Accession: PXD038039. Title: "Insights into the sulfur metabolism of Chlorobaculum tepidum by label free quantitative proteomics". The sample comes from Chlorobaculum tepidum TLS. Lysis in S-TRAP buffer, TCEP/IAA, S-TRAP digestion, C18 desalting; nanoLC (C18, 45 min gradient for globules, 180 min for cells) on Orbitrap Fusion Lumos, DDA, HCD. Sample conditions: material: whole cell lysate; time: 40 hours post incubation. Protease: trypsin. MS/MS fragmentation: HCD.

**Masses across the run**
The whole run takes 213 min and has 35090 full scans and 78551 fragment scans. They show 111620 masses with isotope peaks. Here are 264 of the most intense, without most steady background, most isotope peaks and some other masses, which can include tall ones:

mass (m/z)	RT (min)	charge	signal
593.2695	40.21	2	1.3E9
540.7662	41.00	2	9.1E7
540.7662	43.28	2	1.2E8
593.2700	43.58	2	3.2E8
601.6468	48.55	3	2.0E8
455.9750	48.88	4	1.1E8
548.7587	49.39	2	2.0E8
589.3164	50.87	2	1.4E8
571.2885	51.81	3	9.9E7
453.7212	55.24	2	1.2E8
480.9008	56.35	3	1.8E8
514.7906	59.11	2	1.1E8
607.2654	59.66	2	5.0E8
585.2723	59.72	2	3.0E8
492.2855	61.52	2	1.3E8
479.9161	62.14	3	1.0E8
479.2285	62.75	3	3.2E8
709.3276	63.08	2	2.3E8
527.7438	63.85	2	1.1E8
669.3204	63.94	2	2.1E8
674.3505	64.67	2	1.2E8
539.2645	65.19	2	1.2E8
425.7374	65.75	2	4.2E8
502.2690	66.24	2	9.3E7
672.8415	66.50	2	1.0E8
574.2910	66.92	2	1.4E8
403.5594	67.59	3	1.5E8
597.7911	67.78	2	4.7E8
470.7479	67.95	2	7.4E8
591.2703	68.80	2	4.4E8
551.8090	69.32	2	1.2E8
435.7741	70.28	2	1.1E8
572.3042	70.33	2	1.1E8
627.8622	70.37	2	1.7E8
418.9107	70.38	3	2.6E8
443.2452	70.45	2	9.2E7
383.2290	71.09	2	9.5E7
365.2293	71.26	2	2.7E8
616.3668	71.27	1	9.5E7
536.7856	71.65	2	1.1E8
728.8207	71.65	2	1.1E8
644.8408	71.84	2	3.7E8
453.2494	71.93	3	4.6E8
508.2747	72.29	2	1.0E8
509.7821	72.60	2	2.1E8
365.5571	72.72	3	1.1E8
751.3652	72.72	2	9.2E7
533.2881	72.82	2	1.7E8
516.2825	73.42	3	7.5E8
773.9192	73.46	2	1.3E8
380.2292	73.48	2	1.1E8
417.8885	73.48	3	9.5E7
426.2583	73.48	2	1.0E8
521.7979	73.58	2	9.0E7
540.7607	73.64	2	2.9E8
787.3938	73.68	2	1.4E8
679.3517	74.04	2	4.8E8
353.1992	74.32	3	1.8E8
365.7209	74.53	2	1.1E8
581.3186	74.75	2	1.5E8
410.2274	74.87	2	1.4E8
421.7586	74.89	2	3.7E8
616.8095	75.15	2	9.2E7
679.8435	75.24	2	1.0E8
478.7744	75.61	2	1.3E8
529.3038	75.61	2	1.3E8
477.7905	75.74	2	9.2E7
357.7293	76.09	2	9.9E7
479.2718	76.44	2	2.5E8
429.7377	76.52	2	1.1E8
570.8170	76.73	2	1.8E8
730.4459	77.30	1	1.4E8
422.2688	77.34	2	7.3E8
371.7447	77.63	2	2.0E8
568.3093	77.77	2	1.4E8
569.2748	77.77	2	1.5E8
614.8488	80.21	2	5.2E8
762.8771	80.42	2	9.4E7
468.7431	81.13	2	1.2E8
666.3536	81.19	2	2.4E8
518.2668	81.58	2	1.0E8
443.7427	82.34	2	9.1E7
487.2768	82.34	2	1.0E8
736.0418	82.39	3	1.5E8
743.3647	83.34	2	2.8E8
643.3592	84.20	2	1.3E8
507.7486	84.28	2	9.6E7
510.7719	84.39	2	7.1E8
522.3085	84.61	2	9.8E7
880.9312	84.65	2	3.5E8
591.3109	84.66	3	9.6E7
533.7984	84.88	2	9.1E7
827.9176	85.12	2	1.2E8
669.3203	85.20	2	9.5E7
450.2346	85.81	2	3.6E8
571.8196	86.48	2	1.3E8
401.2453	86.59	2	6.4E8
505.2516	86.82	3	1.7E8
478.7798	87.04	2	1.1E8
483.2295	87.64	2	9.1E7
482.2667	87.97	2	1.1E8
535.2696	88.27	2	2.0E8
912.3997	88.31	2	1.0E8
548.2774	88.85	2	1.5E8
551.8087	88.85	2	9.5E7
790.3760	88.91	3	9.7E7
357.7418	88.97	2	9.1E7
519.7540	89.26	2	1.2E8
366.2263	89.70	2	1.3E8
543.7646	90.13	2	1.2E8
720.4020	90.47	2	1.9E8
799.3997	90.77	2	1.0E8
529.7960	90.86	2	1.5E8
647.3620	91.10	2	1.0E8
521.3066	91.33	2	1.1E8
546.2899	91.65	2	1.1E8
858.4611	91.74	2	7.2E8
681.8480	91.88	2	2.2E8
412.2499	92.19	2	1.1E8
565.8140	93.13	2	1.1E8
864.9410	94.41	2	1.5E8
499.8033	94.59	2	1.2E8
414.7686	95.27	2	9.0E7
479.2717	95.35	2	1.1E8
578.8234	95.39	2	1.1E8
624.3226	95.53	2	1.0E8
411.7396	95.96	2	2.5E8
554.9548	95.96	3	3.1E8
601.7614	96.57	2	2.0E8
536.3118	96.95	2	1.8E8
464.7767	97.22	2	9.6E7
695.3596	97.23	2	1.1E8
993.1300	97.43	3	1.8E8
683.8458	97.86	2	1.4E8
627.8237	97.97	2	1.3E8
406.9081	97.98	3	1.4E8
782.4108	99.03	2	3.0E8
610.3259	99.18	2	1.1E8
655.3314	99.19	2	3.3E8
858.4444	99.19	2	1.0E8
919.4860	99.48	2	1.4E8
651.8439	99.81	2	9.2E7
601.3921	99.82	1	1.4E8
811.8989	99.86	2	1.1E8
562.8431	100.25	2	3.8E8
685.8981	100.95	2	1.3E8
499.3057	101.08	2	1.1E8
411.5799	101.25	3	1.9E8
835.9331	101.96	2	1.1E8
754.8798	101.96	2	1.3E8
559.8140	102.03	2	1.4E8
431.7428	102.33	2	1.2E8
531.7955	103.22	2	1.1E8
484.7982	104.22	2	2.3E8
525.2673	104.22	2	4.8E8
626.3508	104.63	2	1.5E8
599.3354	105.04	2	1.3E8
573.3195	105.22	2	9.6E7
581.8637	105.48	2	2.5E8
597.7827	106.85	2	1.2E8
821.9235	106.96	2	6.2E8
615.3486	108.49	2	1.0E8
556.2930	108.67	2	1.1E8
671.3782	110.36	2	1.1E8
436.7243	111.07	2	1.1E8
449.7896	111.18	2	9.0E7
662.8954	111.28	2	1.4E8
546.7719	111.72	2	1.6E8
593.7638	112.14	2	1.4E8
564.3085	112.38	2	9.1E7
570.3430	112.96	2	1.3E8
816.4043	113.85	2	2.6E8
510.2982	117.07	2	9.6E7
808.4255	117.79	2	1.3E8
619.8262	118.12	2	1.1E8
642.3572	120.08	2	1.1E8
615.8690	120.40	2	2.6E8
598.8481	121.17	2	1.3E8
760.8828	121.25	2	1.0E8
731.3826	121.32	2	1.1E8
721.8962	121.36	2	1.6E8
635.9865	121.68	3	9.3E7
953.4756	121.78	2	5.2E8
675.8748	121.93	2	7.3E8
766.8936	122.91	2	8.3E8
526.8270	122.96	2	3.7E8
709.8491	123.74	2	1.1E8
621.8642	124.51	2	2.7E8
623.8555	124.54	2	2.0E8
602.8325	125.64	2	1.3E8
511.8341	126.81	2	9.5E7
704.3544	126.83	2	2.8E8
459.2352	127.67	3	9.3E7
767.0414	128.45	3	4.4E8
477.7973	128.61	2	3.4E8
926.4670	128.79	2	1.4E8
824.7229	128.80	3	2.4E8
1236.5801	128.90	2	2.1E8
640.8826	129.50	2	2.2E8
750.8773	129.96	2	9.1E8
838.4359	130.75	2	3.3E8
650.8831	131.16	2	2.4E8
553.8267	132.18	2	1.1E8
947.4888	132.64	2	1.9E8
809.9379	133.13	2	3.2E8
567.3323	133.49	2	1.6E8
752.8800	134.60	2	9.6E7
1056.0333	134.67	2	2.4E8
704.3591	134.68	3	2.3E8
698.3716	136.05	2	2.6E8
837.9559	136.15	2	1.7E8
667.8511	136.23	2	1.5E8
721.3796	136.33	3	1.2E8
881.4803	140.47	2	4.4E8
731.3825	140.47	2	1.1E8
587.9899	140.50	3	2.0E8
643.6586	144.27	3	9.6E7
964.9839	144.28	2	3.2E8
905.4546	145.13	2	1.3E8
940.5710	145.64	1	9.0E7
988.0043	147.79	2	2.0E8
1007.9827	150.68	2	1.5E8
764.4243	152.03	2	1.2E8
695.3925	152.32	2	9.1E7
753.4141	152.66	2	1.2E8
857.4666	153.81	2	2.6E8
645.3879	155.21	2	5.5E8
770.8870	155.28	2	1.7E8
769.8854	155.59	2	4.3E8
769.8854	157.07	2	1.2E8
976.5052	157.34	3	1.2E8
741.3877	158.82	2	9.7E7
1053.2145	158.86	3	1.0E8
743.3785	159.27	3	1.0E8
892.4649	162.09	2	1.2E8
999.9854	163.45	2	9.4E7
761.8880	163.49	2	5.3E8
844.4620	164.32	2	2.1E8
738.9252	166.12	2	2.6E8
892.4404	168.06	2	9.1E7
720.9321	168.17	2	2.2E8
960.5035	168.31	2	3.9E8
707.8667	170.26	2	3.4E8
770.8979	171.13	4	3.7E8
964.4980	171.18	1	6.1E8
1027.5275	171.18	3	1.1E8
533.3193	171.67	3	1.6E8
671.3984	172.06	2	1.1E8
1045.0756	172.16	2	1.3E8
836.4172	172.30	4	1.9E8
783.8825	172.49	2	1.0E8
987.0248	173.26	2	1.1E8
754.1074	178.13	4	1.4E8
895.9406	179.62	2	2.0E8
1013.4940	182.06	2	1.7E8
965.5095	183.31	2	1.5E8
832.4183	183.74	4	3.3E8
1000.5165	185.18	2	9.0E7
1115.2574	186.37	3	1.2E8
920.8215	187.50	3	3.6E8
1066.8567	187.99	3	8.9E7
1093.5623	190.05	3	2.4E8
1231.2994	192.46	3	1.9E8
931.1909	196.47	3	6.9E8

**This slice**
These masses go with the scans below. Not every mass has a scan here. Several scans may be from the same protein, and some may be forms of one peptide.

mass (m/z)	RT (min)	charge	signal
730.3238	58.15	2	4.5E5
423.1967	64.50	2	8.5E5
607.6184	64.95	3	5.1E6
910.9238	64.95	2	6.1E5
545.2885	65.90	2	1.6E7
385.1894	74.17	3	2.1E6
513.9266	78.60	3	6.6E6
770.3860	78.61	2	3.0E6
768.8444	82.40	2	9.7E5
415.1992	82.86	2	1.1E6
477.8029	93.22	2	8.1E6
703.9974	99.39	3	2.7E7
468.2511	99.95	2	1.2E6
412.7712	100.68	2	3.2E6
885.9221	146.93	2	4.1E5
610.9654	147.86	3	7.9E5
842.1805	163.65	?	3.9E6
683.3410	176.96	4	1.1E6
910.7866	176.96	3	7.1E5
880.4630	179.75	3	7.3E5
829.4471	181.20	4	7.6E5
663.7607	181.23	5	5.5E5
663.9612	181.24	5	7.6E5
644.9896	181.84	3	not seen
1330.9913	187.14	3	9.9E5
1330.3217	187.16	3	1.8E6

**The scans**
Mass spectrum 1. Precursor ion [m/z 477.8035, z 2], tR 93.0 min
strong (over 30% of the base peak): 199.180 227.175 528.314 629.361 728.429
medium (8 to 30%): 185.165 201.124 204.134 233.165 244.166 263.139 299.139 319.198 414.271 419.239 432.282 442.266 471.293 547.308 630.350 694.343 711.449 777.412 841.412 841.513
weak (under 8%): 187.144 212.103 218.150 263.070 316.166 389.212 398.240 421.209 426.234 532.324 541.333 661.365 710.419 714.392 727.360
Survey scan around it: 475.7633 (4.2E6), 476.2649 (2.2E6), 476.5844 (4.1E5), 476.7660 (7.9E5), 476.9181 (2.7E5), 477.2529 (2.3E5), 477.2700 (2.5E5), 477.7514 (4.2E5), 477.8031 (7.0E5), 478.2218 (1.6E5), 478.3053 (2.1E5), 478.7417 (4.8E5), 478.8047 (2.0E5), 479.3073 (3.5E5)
Labelled peaks:
204.13,y2+
414.27,y4+
471.29,y5+
528.31,y6+
629.36,y7+
728.43,y8+
841.51,y9+
227.18,b2+
541.33,b6+
710.42,y8-H2O+
199.18,a2+
201.12,int VT
212.10,int GGP
Possible sequences:
1. ILVTGGPLGK, very high, 99%
From: Organic solvent tolerance-like N-terminal domain-containing protein (CT2096, Q8KAR0)
Probably co-isolated: LFM(+15.99)DITAK (2+), giving y2+ 218.15, y3+ 319.20, y4+ 432.28, y5+ 547.31, y6+ 694.34, y7+ 841.41

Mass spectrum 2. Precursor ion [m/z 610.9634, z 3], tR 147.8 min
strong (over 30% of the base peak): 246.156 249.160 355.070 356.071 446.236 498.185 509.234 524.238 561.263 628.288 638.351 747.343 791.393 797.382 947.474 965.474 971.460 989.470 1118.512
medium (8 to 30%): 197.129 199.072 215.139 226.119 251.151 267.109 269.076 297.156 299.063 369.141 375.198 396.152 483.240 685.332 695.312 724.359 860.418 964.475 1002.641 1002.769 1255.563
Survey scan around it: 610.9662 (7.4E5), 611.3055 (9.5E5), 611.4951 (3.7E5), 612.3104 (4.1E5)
Labelled peaks:
246.16,y2+
375.20,y3+
446.24,y4+
561.26,y5+
747.34,y6+
860.42,y7+
989.47,y8+
1118.51,y9+
1255.56,y10+
628.29,y10++
971.46,b7+
249.16,a2+
251.15,int LH
267.11,int HE
396.15,int HEE
509.23,int LHEE
Possible sequences:
1. IYWLHEELWDAEAR, very high, 99%
From: Metallo-beta-lactamase superfamily protein (CT0598, Q8KET4)

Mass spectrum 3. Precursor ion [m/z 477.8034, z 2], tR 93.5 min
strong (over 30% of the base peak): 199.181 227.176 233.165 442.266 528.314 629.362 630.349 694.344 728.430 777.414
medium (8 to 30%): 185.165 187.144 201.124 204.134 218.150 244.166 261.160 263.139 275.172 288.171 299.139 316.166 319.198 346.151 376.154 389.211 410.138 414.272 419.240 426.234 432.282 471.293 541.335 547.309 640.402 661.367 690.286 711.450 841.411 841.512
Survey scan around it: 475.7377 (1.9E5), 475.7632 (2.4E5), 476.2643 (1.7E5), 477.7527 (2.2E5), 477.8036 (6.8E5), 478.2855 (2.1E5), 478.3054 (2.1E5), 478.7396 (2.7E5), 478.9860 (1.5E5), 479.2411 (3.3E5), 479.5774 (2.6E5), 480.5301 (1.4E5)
The same precursor as scan 1. The peaks in common include that scan's b6+, y2+, y4+, y5+, y6+, y7+, y8+ and y9+.
Labelled peaks:
204.13,y2+
414.27,y4+
471.29,y5+
528.31,y6+
629.36,y7+
728.43,y8+
841.51,y9+
227.18,b2+
541.34,b6+
199.18,a2+
201.12,int VT
Possible sequences:
1. ILVTGGPLGK, very high, 99%
From: Organic solvent tolerance-like N-terminal domain-containing protein (CT2096, Q8KAR0)
Probably co-isolated: LFM(+15.99)DITAK (2+), giving y2+ 218.15, b2+ 261.16, y3+ 319.20, y4+ 432.28, y5+ 547.31, y6+ 694.34, y7+ 841.41

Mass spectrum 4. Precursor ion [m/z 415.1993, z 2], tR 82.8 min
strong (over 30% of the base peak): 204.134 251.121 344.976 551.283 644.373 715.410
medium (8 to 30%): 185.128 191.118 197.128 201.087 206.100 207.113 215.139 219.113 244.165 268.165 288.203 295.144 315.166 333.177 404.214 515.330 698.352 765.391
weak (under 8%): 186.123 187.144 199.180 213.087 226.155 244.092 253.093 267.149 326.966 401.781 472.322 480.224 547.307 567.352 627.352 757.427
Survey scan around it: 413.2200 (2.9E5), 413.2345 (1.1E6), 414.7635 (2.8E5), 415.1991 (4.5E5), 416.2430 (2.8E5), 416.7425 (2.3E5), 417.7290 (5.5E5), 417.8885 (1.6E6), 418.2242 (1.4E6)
Labelled peaks:
204.13,y2+
333.18,y3+
404.21,y4+
551.28,y5+
698.35,y6+
186.12,y2-H2O+
315.17,y3-H2O+
251.12,a2+
Possible sequences:
1. MFFAEGK, very high, 99%
From: Organic solvent tolerance-like N-terminal domain-containing protein (CT2096, Q8KAR0)

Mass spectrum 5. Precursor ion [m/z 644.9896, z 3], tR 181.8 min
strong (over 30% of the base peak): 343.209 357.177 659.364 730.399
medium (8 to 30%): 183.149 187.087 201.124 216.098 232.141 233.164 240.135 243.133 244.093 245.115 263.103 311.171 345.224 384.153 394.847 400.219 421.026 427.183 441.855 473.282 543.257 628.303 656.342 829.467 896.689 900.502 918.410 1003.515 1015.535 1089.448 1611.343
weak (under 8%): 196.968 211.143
Labelled peaks:
232.14,y2+
345.22,y3+
473.28,y4+
659.36,y5+
730.40,y6+
829.47,y7+
900.50,y8+
1015.54,y9+
244.09,b2+
357.18,b3+
543.26,b4+
656.34,b5+
216.10,a2+
243.13,int EL
263.10,int FD
Possible sequences:
1. NELWLFDDAVAWQLGR, very high, 99%
From: Organic solvent tolerance-like N-terminal domain-containing protein (CT2096, Q8KAR0)

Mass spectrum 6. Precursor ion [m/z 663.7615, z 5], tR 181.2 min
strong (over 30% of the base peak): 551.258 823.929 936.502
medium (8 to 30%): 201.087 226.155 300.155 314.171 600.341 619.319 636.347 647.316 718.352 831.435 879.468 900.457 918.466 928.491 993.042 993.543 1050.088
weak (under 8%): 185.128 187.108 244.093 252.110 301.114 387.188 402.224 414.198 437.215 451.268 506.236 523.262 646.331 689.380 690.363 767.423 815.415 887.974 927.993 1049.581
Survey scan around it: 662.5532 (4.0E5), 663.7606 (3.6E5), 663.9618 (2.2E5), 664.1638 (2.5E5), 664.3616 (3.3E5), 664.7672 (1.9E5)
Labelled peaks:
451.27,y3+
993.54,y8+
689.38,y11++
823.93,y14++
887.97,y15++
936.50,y16++
993.04,y17++
1049.58,y18++
718.35,b6+
831.44,b7+
918.47,b8+
815.42,y14-NH3++
879.47,y15-NH3++
927.99,y16-NH3++
900.46,b8-H2O+
185.13,int AL
187.11,int SV
201.09,int EA
226.16,int PK
244.09,int NE
300.16,int VEA
314.17,int EAL
387.19,int SVEA
928.49,y16-NH3++ 13C
1050.09,y18++ 13C
Possible sequences:
1. GFLRDELSVEALIPKPGDRLDLVSNELYR, high, 90%
From: Metallo-beta-lactamase superfamily protein (CT0598, Q8KET4)

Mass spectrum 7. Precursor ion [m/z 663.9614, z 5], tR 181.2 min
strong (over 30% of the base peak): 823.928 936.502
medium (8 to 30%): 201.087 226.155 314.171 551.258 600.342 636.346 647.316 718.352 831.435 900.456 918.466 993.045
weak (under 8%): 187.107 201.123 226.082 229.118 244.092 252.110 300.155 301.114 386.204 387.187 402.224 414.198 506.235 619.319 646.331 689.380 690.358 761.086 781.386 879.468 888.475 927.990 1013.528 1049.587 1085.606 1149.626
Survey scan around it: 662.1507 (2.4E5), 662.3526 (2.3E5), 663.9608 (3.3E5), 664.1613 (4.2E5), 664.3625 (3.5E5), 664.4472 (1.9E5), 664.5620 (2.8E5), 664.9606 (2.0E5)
Labelled peaks:
781.39,y6+
689.38,y11++
823.93,y14++
936.50,y16++
993.05,y17++
1049.59,y18++
1149.63,y20++
718.35,b6+
831.44,b7+
918.47,b8+
879.47,y15-NH3++
927.99,y16-NH3++
900.46,b8-H2O+
690.36,a6+
187.11,int SV
201.09,int EA
201.12,int LS
226.08,int NE-H2O
226.16,int PK
229.12,int VE
244.09,int NE
300.16,int VEA
314.17,int EAL
387.19,int SVEA
Possible sequences:
1. GFLRDELSVEALIPKPGDRLDLVSNELYR as its M+1 isotope, high, 90%
From: Metallo-beta-lactamase superfamily protein (CT0598, Q8KET4)

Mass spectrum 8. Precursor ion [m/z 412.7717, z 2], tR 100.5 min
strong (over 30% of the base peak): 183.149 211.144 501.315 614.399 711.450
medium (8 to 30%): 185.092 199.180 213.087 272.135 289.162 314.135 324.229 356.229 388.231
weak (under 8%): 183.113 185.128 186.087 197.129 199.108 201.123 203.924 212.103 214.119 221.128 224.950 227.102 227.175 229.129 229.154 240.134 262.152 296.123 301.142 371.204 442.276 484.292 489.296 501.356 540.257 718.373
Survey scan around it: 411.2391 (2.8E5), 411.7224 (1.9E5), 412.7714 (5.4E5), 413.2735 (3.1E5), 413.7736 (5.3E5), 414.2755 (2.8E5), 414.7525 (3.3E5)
Labelled peaks:
289.16,y2+
388.23,y3+
501.32,y4+
614.40,y5+
711.45,y6+
356.23,y6++
211.14,b2+
324.23,b3+
272.14,y2-NH3+
371.20,y3-NH3+
484.29,y4-NH3+
183.15,a2+
199.18,int LL-CO
214.12,int VN
227.18,int LL
Possible sequences:
1. LPLLVNR, very high, 99%
From: Metallo-beta-lactamase superfamily protein (CT0598, Q8KET4)

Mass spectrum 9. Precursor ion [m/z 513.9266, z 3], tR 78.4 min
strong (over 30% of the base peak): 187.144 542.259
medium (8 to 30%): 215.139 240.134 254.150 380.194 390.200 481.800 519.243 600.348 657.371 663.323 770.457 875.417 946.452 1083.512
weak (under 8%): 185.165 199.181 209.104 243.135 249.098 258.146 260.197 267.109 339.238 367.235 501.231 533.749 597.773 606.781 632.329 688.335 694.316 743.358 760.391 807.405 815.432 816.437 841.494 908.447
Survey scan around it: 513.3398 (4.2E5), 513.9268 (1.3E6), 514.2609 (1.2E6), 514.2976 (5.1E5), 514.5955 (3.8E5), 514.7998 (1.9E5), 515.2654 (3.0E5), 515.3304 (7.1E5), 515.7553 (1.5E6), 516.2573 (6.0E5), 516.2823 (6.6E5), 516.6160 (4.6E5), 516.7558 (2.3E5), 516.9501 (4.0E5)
Labelled peaks:
390.20,y4+
519.24,y5+
632.33,y6+
760.39,y7+
875.42,y8+
946.45,y9+
1083.51,y10+
542.26,y10++
606.78,y11++
663.32,y12++
215.14,b2+
908.45,b8+
258.15,y2-H2O+
501.23,y5-H2O+
743.36,y7-NH3+
533.75,y10-NH3++
597.77,y11-H2O++
688.34,b13-H2O++
187.14,a2+
209.10,int HA
243.14,int LE
249.10,int EH-H2O
267.11,int EH
380.19,int LEH
Possible sequences:
1. TILEHADQIEGGEK, very high, 99%
From: Organic solvent tolerance-like N-terminal domain-containing protein (CT2096, Q8KAR0)
Probably co-isolated: VSALGPGGLTR (2+), giving y6+ 600.35, y7+ 657.37, y8+ 770.46, y9+ 841.49

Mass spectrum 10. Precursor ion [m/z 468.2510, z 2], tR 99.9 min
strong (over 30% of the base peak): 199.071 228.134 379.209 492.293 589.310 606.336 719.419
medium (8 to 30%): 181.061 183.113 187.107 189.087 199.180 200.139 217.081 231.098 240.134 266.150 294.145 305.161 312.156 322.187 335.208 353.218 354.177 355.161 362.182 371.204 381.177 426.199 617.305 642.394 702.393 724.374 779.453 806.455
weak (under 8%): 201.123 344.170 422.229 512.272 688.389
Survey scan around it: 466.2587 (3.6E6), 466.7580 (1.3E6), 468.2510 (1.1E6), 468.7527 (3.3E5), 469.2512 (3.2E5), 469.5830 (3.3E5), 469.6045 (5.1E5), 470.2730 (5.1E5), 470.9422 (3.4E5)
Labelled peaks:
322.19,y2+
379.21,y3+
492.29,y4+
606.34,y5+
719.42,y6+
806.46,y7+
217.08,b2+
305.16,y2-NH3+
362.18,y3-NH3+
589.31,y5-NH3+
702.39,y6-NH3+
199.07,b2-H2O+
312.16,b3-H2O+
426.20,b4-H2O+
189.09,a2+
183.11,int SL-H2O
200.14,int LN-CO
201.12,int SL
228.13,int LN
Possible sequences:
1. ESLNLGFR, very high, 99%
From: Uncharacterized protein (CT1413, Q8KCK2)

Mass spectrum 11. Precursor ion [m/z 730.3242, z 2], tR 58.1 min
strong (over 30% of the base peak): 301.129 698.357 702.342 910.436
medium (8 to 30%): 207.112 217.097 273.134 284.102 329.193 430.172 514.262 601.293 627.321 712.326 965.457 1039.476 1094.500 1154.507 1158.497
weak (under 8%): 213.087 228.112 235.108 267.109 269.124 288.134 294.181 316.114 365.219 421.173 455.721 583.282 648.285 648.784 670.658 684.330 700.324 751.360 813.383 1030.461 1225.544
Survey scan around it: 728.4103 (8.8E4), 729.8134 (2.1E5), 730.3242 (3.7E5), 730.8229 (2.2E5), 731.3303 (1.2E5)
Labelled peaks:
329.19,y3+
627.32,y6+
698.36,y7+
813.38,y8+
910.44,y9+
455.72,y9++
1039.48,y10+
1154.51,y11+
1225.54,y12+
235.11,b2+
421.17,b4+
217.10,b2-H2O+
288.13,b3-H2O+
207.11,a2+
316.11,int ADE
Possible sequences:
1. FSADEPDAPNSPGR, very high, 99%
From: Uncharacterized protein (CT1413, Q8KCK2)

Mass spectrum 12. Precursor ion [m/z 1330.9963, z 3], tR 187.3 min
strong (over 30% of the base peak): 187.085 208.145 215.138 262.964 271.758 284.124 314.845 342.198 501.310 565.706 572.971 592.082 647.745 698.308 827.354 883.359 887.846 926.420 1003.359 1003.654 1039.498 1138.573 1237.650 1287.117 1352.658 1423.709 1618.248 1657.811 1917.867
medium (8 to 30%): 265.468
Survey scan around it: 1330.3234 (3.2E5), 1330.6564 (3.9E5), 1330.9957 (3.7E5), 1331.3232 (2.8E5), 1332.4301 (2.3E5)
Labelled peaks:
698.31,y6+
827.35,y7+
926.42,y8+
1039.50,y9+
1138.57,y10+
1237.65,y11+
1352.66,y12+
1423.71,y13+
1657.81,y15+
215.14,b2+
284.12,int PDA
Possible sequences:
1. TLVFSGDLGQYDSPILNNPDAIAYADVVLVESTYGDR as its M+3 isotope, high, 85%
From: Metallo-beta-lactamase superfamily protein (CT0598, Q8KET4)

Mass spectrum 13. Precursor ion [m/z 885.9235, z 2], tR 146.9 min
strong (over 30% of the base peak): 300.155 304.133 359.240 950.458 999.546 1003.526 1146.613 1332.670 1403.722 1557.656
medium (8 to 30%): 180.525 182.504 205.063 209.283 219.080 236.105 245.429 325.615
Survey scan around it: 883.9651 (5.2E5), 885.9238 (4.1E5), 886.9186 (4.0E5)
Labelled peaks:
359.24,y3+
950.46,y8+
304.13,b3+
999.55,y9-CH4SO+
1146.61,y10-CH4SO+
1403.72,y13-CH4SO+
300.16,int DAL
Possible sequences:
1. VGM(+15.99)AGEFITM(+15.99)EVDALR, low, 60%
From: Precorrin-2 C20-methyltransferase (cbiL, Q8KFD9), if the peptide is right

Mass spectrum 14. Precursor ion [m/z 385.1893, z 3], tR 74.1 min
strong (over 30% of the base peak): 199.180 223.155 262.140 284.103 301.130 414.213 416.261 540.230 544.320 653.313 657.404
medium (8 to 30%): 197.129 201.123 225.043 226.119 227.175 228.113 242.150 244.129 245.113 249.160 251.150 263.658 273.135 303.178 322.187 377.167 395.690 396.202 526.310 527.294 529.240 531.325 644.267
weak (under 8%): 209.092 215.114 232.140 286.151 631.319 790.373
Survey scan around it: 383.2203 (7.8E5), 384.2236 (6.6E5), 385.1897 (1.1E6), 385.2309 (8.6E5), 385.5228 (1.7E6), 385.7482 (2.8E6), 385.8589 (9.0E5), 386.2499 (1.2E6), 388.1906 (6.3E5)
Labelled peaks:
262.14,y2+
377.17,y3+
540.23,y4+
653.31,y5+
790.37,y6+
395.69,y6++
201.12,b2+
244.13,y2-H2O+
245.11,y2-NH3+
414.21,int LYH
527.29,int LYHI
529.24,int HIYD
Possible sequences:
1. SLYHIYDDK, very high, 99%
From: Organic solvent tolerance-like N-terminal domain-containing protein (CT2096, Q8KAR0)
Probably co-isolated: ILQLAGR (2+), giving b2+ 227.18, y2+ 232.14, y3+ 303.18, y4+ 416.26, y5+ 544.32, y6+ 657.40

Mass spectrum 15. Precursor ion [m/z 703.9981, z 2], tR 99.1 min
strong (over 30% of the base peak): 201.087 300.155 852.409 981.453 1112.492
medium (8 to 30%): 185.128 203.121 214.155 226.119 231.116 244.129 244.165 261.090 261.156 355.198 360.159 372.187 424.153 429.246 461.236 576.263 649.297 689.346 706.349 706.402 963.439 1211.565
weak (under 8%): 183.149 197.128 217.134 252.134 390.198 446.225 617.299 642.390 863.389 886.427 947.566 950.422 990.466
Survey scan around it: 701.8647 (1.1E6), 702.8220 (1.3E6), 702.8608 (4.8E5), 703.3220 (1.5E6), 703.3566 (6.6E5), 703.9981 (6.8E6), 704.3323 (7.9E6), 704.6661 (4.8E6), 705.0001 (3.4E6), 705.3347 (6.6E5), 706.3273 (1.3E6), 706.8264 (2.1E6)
Labelled peaks: none made
Possible sequences: none found

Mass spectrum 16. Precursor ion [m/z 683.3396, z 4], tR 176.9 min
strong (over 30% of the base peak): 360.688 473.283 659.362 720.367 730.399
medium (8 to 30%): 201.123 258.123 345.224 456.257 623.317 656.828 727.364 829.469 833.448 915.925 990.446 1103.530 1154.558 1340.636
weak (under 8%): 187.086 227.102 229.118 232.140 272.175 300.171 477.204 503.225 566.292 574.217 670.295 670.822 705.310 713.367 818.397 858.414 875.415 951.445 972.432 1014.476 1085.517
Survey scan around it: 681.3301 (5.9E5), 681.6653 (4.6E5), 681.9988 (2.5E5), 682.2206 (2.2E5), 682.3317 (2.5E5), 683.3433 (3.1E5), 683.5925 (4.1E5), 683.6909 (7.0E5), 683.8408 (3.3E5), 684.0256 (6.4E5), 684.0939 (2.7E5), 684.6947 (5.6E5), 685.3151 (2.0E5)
Compared with scan 5, this peptide measures about 797.38 Da heavier. Recurring here: scan 5's y2+, y3+, y4+, y5+, y6+ and y7+. Moved by the same mass: that scan's b3+ to 1154.56 (b10+ here), b4+ to 1340.64 (b11+ here).
Labelled peaks:
232.14,y2+
345.22,y3+
473.28,y4+
659.36,y5+
730.40,y6+
829.47,y7+
670.30,b6+
1154.56,b10+
1340.64,b11+
670.82,b11++
727.36,b12++
858.41,b14++
915.93,b15++
951.45,b16++
456.26,y4-NH3+
713.37,y6-NH3+
258.12,int AW
272.18,int LW-CO
300.17,int LW
Possible sequences:
1. AAFDQHKNELWLFDDAVAWQLGR, very high, 99%
From: Organic solvent tolerance-like N-terminal domain-containing protein (CT2096, Q8KAR0)
Probably co-isolated: DIDTM(+15.99)ILDGLIIPGGYGAAK (3+), giving b2+ 229.12, y6+ 566.29, y7+ 623.32, b6+ 705.31, y8+ 720.37, b7+ 818.40, y9+ 833.45, b9+ 990.45, b10+ 1103.53

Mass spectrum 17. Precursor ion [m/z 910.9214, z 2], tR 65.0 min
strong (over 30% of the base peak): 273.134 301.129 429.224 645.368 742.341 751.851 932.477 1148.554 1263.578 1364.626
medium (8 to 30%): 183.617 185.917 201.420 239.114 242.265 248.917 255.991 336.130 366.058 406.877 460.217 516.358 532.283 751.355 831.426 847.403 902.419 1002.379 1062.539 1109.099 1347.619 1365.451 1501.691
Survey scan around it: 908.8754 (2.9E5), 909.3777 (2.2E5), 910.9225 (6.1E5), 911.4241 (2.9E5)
Labelled peaks:
532.28,y5+
645.37,y6+
831.43,y8+
932.48,y9+
1148.55,y11+
1263.58,y12+
1364.63,y13+
1501.69,y14+
742.34,y14-H2O++
239.11,int HT
273.13,int YH-CO
301.13,int YH
Possible sequences:
1. GVYHTDSETGELSGNVR, very high, 99%
From: Organic solvent tolerance-like N-terminal domain-containing protein (CT2096, Q8KAR0)

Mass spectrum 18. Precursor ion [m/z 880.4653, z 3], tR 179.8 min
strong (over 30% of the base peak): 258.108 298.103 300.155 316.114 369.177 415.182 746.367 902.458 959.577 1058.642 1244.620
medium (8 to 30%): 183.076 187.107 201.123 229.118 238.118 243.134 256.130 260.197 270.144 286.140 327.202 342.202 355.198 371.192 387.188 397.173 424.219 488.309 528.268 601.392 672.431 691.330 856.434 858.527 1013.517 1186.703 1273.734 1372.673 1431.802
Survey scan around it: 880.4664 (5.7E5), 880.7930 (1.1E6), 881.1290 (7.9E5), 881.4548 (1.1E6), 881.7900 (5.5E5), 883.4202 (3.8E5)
Labelled peaks:
260.20,y2+
488.31,y4+
601.39,y5+
672.43,y6+
858.53,y8+
959.58,y9+
1058.64,y10+
1186.70,y12+
1273.73,y13+
1431.80,y15+
316.11,b3+
415.18,b4+
528.27,b5+
691.33,b6+
183.08,b2-H2O+
298.10,b3-H2O+
397.17,b4-H2O+
387.19,a4+
187.11,int VS
201.12,int TV
229.12,int LD
238.12,int PGT-H2O
256.13,int PGT
286.14,int ADV
300.16,int ALD
342.20,int LDI
355.20,int PGTV
Possible sequences:
1. EADVIYYPGTVSASGAVTSVALDILK, very high, 99%
From: Precorrin-2 C20-methyltransferase (cbiL, Q8KFD9)
Probably co-isolated: AGEIITDELAAAIQDNIGVEEAEIR (3+), giving b3+ 258.11, b4+ 371.19, y6+ 746.37, y8+ 902.46, b10+ 1013.52, y12+ 1372.67

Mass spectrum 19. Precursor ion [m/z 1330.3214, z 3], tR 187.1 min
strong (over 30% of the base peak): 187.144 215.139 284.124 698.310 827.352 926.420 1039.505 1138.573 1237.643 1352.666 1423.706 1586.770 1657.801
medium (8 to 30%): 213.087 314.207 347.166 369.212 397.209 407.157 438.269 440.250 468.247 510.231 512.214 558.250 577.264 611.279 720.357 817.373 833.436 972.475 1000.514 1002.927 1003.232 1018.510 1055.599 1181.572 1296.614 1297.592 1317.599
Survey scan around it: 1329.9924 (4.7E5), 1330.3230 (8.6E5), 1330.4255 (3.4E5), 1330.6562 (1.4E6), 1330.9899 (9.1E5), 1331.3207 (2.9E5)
Labelled peaks:
347.17,y3+
510.23,y4+
611.28,y5+
698.31,y6+
827.35,y7+
926.42,y8+
1039.51,y9+
1138.57,y10+
1237.64,y11+
1352.67,y12+
1423.71,y13+
1586.77,y14+
1657.80,y15+
215.14,b2+
314.21,b3+
720.36,b7+
833.44,b8+
1181.57,b11+
1296.61,b12+
1000.51,b10-H2O+
187.14,a2+
213.09,int PD
284.12,int PDA
397.21,int PDAI
407.16,int QYD
438.27,int PILN
468.25,int PDAIA
Possible sequences:
1. TLVFSGDLGQYDSPILNNPDAIAYADVVLVESTYGDR as its M+1 isotope, high, 90%
From: Metallo-beta-lactamase superfamily protein (CT0598, Q8KET4)

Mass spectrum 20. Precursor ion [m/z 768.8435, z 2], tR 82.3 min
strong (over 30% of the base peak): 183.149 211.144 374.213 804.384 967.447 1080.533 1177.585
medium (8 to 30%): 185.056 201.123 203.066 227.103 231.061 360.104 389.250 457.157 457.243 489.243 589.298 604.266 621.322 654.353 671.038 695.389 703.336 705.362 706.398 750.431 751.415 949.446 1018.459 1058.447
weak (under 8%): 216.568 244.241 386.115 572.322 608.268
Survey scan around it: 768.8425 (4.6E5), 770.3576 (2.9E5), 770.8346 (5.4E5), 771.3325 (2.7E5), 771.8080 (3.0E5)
Labelled peaks:
374.21,y3+
489.24,y4+
604.27,y5+
703.34,y6+
804.38,y7+
967.45,y8+
1080.53,y9+
1177.59,y10+
589.30,y10++
231.06,b2+
360.10,b3+
457.16,b4+
949.45,y8-H2O+
203.07,a2+
183.15,int PL-CO
201.12,int TV
211.14,int PL
227.10,int EP
Possible sequences:
1. DDEPLYTVDDAQR, very high, 99%
From: Metallo-beta-lactamase superfamily protein (CT0598, Q8KET4)

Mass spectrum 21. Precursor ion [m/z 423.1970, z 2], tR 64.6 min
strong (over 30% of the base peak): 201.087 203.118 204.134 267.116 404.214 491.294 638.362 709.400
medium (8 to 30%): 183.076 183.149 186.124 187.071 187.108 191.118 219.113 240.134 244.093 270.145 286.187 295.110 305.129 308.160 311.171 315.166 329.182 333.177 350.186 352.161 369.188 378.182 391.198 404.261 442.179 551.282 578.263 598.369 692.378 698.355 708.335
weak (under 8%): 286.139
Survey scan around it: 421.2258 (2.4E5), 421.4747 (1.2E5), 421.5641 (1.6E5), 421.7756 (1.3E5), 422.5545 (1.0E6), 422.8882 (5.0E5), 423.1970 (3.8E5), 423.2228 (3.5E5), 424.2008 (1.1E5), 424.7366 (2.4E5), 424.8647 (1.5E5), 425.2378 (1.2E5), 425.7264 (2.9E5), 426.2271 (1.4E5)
Against scan 4, this peptide measures about 16.00 Da heavier. Recurring here: scan 4's y2+, y3+, y4+, y5+ and y6+.
Labelled peaks:
204.13,y2+
333.18,y3+
404.21,y4+
551.28,y5+
698.36,y6+
295.11,b2+
442.18,b3+
186.12,y2-H2O+
187.11,y2-NH3+
315.17,y3-H2O+
378.18,b3-CH4SO+
578.26,b5-CH4SO+
267.12,a2+
391.20,precursor-CH4SO++
Possible sequences:
1. M(+15.99)FFAEGK, very high, 99%
From: Organic solvent tolerance-like N-terminal domain-containing protein (CT2096, Q8KAR0)
Probably co-isolated: AEADGIAFSTKR (3+), giving b2+ 201.09, y3+ 404.26, y4+ 491.29, y5+ 638.36, y6+ 709.40

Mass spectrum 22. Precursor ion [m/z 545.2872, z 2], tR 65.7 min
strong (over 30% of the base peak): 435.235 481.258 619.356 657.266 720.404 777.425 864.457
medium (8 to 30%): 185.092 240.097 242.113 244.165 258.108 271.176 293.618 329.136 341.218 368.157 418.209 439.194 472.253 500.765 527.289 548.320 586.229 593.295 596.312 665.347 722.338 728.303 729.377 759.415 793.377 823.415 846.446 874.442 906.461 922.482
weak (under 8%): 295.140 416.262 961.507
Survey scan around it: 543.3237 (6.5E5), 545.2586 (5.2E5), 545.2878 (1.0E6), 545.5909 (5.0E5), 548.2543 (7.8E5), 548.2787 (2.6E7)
Labelled peaks:
435.24,y3+
548.32,y4+
619.36,y5+
720.40,y6+
777.43,y7+
864.46,y8+
961.51,y9+
481.26,y9++
418.21,y3-NH3+
759.42,y7-H2O+
846.45,y8-H2O+
472.25,y9-H2O++
500.77,y10-H2O++
295.14,b4-H2O+
185.09,int PS
242.11,int GPS
Possible sequences:
1. AGPSGTAIPYR, very high, 99%
From: Organic solvent tolerance-like N-terminal domain-containing protein (CT2096, Q8KAR0)
Probably co-isolated: THEAM(+15.99)AALAETM(+15.99)TPK (3+), giving y2+ 244.17, b3+ 368.16, b4+ 439.19, b5+ 586.23, y5+ 593.30, b6+ 657.27, y6+ 722.34, b7+ 728.30, y7+ 793.38, y8+ 906.46

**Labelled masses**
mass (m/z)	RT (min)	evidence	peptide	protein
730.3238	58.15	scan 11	FSADEPDAPNSPGR	Uncharacterized protein (Q8KCK2)
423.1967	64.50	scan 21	M(+15.99)FFAEGK	Organic solvent tolerance-like N-terminal domain-containing protein (Q8KAR0)
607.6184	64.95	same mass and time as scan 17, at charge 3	GVYHTDSETGELSGNVR	Organic solvent tolerance-like N-terminal domain-containing protein (Q8KAR0)
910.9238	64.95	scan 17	GVYHTDSETGELSGNVR	Organic solvent tolerance-like N-terminal domain-containing protein (Q8KAR0)
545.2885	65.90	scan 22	AGPSGTAIPYR	Organic solvent tolerance-like N-terminal domain-containing protein (Q8KAR0)
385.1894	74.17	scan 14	SLYHIYDDK	Organic solvent tolerance-like N-terminal domain-containing protein (Q8KAR0)
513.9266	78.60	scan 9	TILEHADQIEGGEK	Organic solvent tolerance-like N-terminal domain-containing protein (Q8KAR0)
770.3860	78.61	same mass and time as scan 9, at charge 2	TILEHADQIEGGEK	Organic solvent tolerance-like N-terminal domain-containing protein (Q8KAR0)
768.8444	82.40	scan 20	DDEPLYTVDDAQR	Metallo-beta-lactamase superfamily protein (Q8KET4)
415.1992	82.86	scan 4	MFFAEGK	Organic solvent tolerance-like N-terminal domain-containing protein (Q8KAR0)
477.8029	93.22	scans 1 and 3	ILVTGGPLGK	Organic solvent tolerance-like N-terminal domain-containing protein (Q8KAR0)
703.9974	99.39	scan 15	unlabelled	-
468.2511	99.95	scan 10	ESLNLGFR	Uncharacterized protein (Q8KCK2)
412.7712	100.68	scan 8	LPLLVNR	Metallo-beta-lactamase superfamily protein (Q8KET4)
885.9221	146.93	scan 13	VGM(+15.99)AGEFITM(+15.99)EVDALR (uncertain)	cbiL, if the peptide is right
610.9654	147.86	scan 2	IYWLHEELWDAEAR	Metallo-beta-lactamase superfamily protein (Q8KET4)
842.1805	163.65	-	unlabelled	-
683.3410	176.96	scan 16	AAFDQHKNELWLFDDAVAWQLGR	Organic solvent tolerance-like N-terminal domain-containing protein (Q8KAR0)
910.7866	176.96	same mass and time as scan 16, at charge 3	AAFDQHKNELWLFDDAVAWQLGR	Organic solvent tolerance-like N-terminal domain-containing protein (Q8KAR0)
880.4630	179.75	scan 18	EADVIYYPGTVSASGAVTSVALDILK	cbiL
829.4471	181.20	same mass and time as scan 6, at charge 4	GFLRDELSVEALIPKPGDRLDLVSNELYR	Metallo-beta-lactamase superfamily protein (Q8KET4)
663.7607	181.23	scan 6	GFLRDELSVEALIPKPGDRLDLVSNELYR	Metallo-beta-lactamase superfamily protein (Q8KET4)
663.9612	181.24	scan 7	GFLRDELSVEALIPKPGDRLDLVSNELYR as its M+1 isotope	Metallo-beta-lactamase superfamily protein (Q8KET4)
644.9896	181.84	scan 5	NELWLFDDAVAWQLGR	Organic solvent tolerance-like N-terminal domain-containing protein (Q8KAR0)
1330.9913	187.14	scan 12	TLVFSGDLGQYDSPILNNPDAIAYADVVLVESTYGDR as its M+3 isotope	Metallo-beta-lactamase superfamily protein (Q8KET4)
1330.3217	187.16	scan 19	TLVFSGDLGQYDSPILNNPDAIAYADVVLVESTYGDR as its M+1 isotope	Metallo-beta-lactamase superfamily protein (Q8KET4)

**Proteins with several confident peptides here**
- Scans 1, 3, 4, 5, 9, 14, 16, 17, 21 and 22: 8 peptides of Organic solvent tolerance-like N-terminal domain-containing protein (CT2096, Q8KAR0). These scans cover residues 36-60, 109-125, 140-162, 235-243, 259-265 and 269-278 of its 307 residues.
- Scans 2, 6, 7, 8, 12, 19 and 20: 5 peptides of Metallo-beta-lactamase superfamily protein (CT0598, Q8KET4). These scans cover residues 70-76, 117-129, 177-213, 283-296 and 437-465 of its 469 residues.
- Scans 10 and 11: 2 peptides of Uncharacterized protein (CT1413, Q8KCK2). These scans cover residues 18-31 and 53-60 of its 90 residues.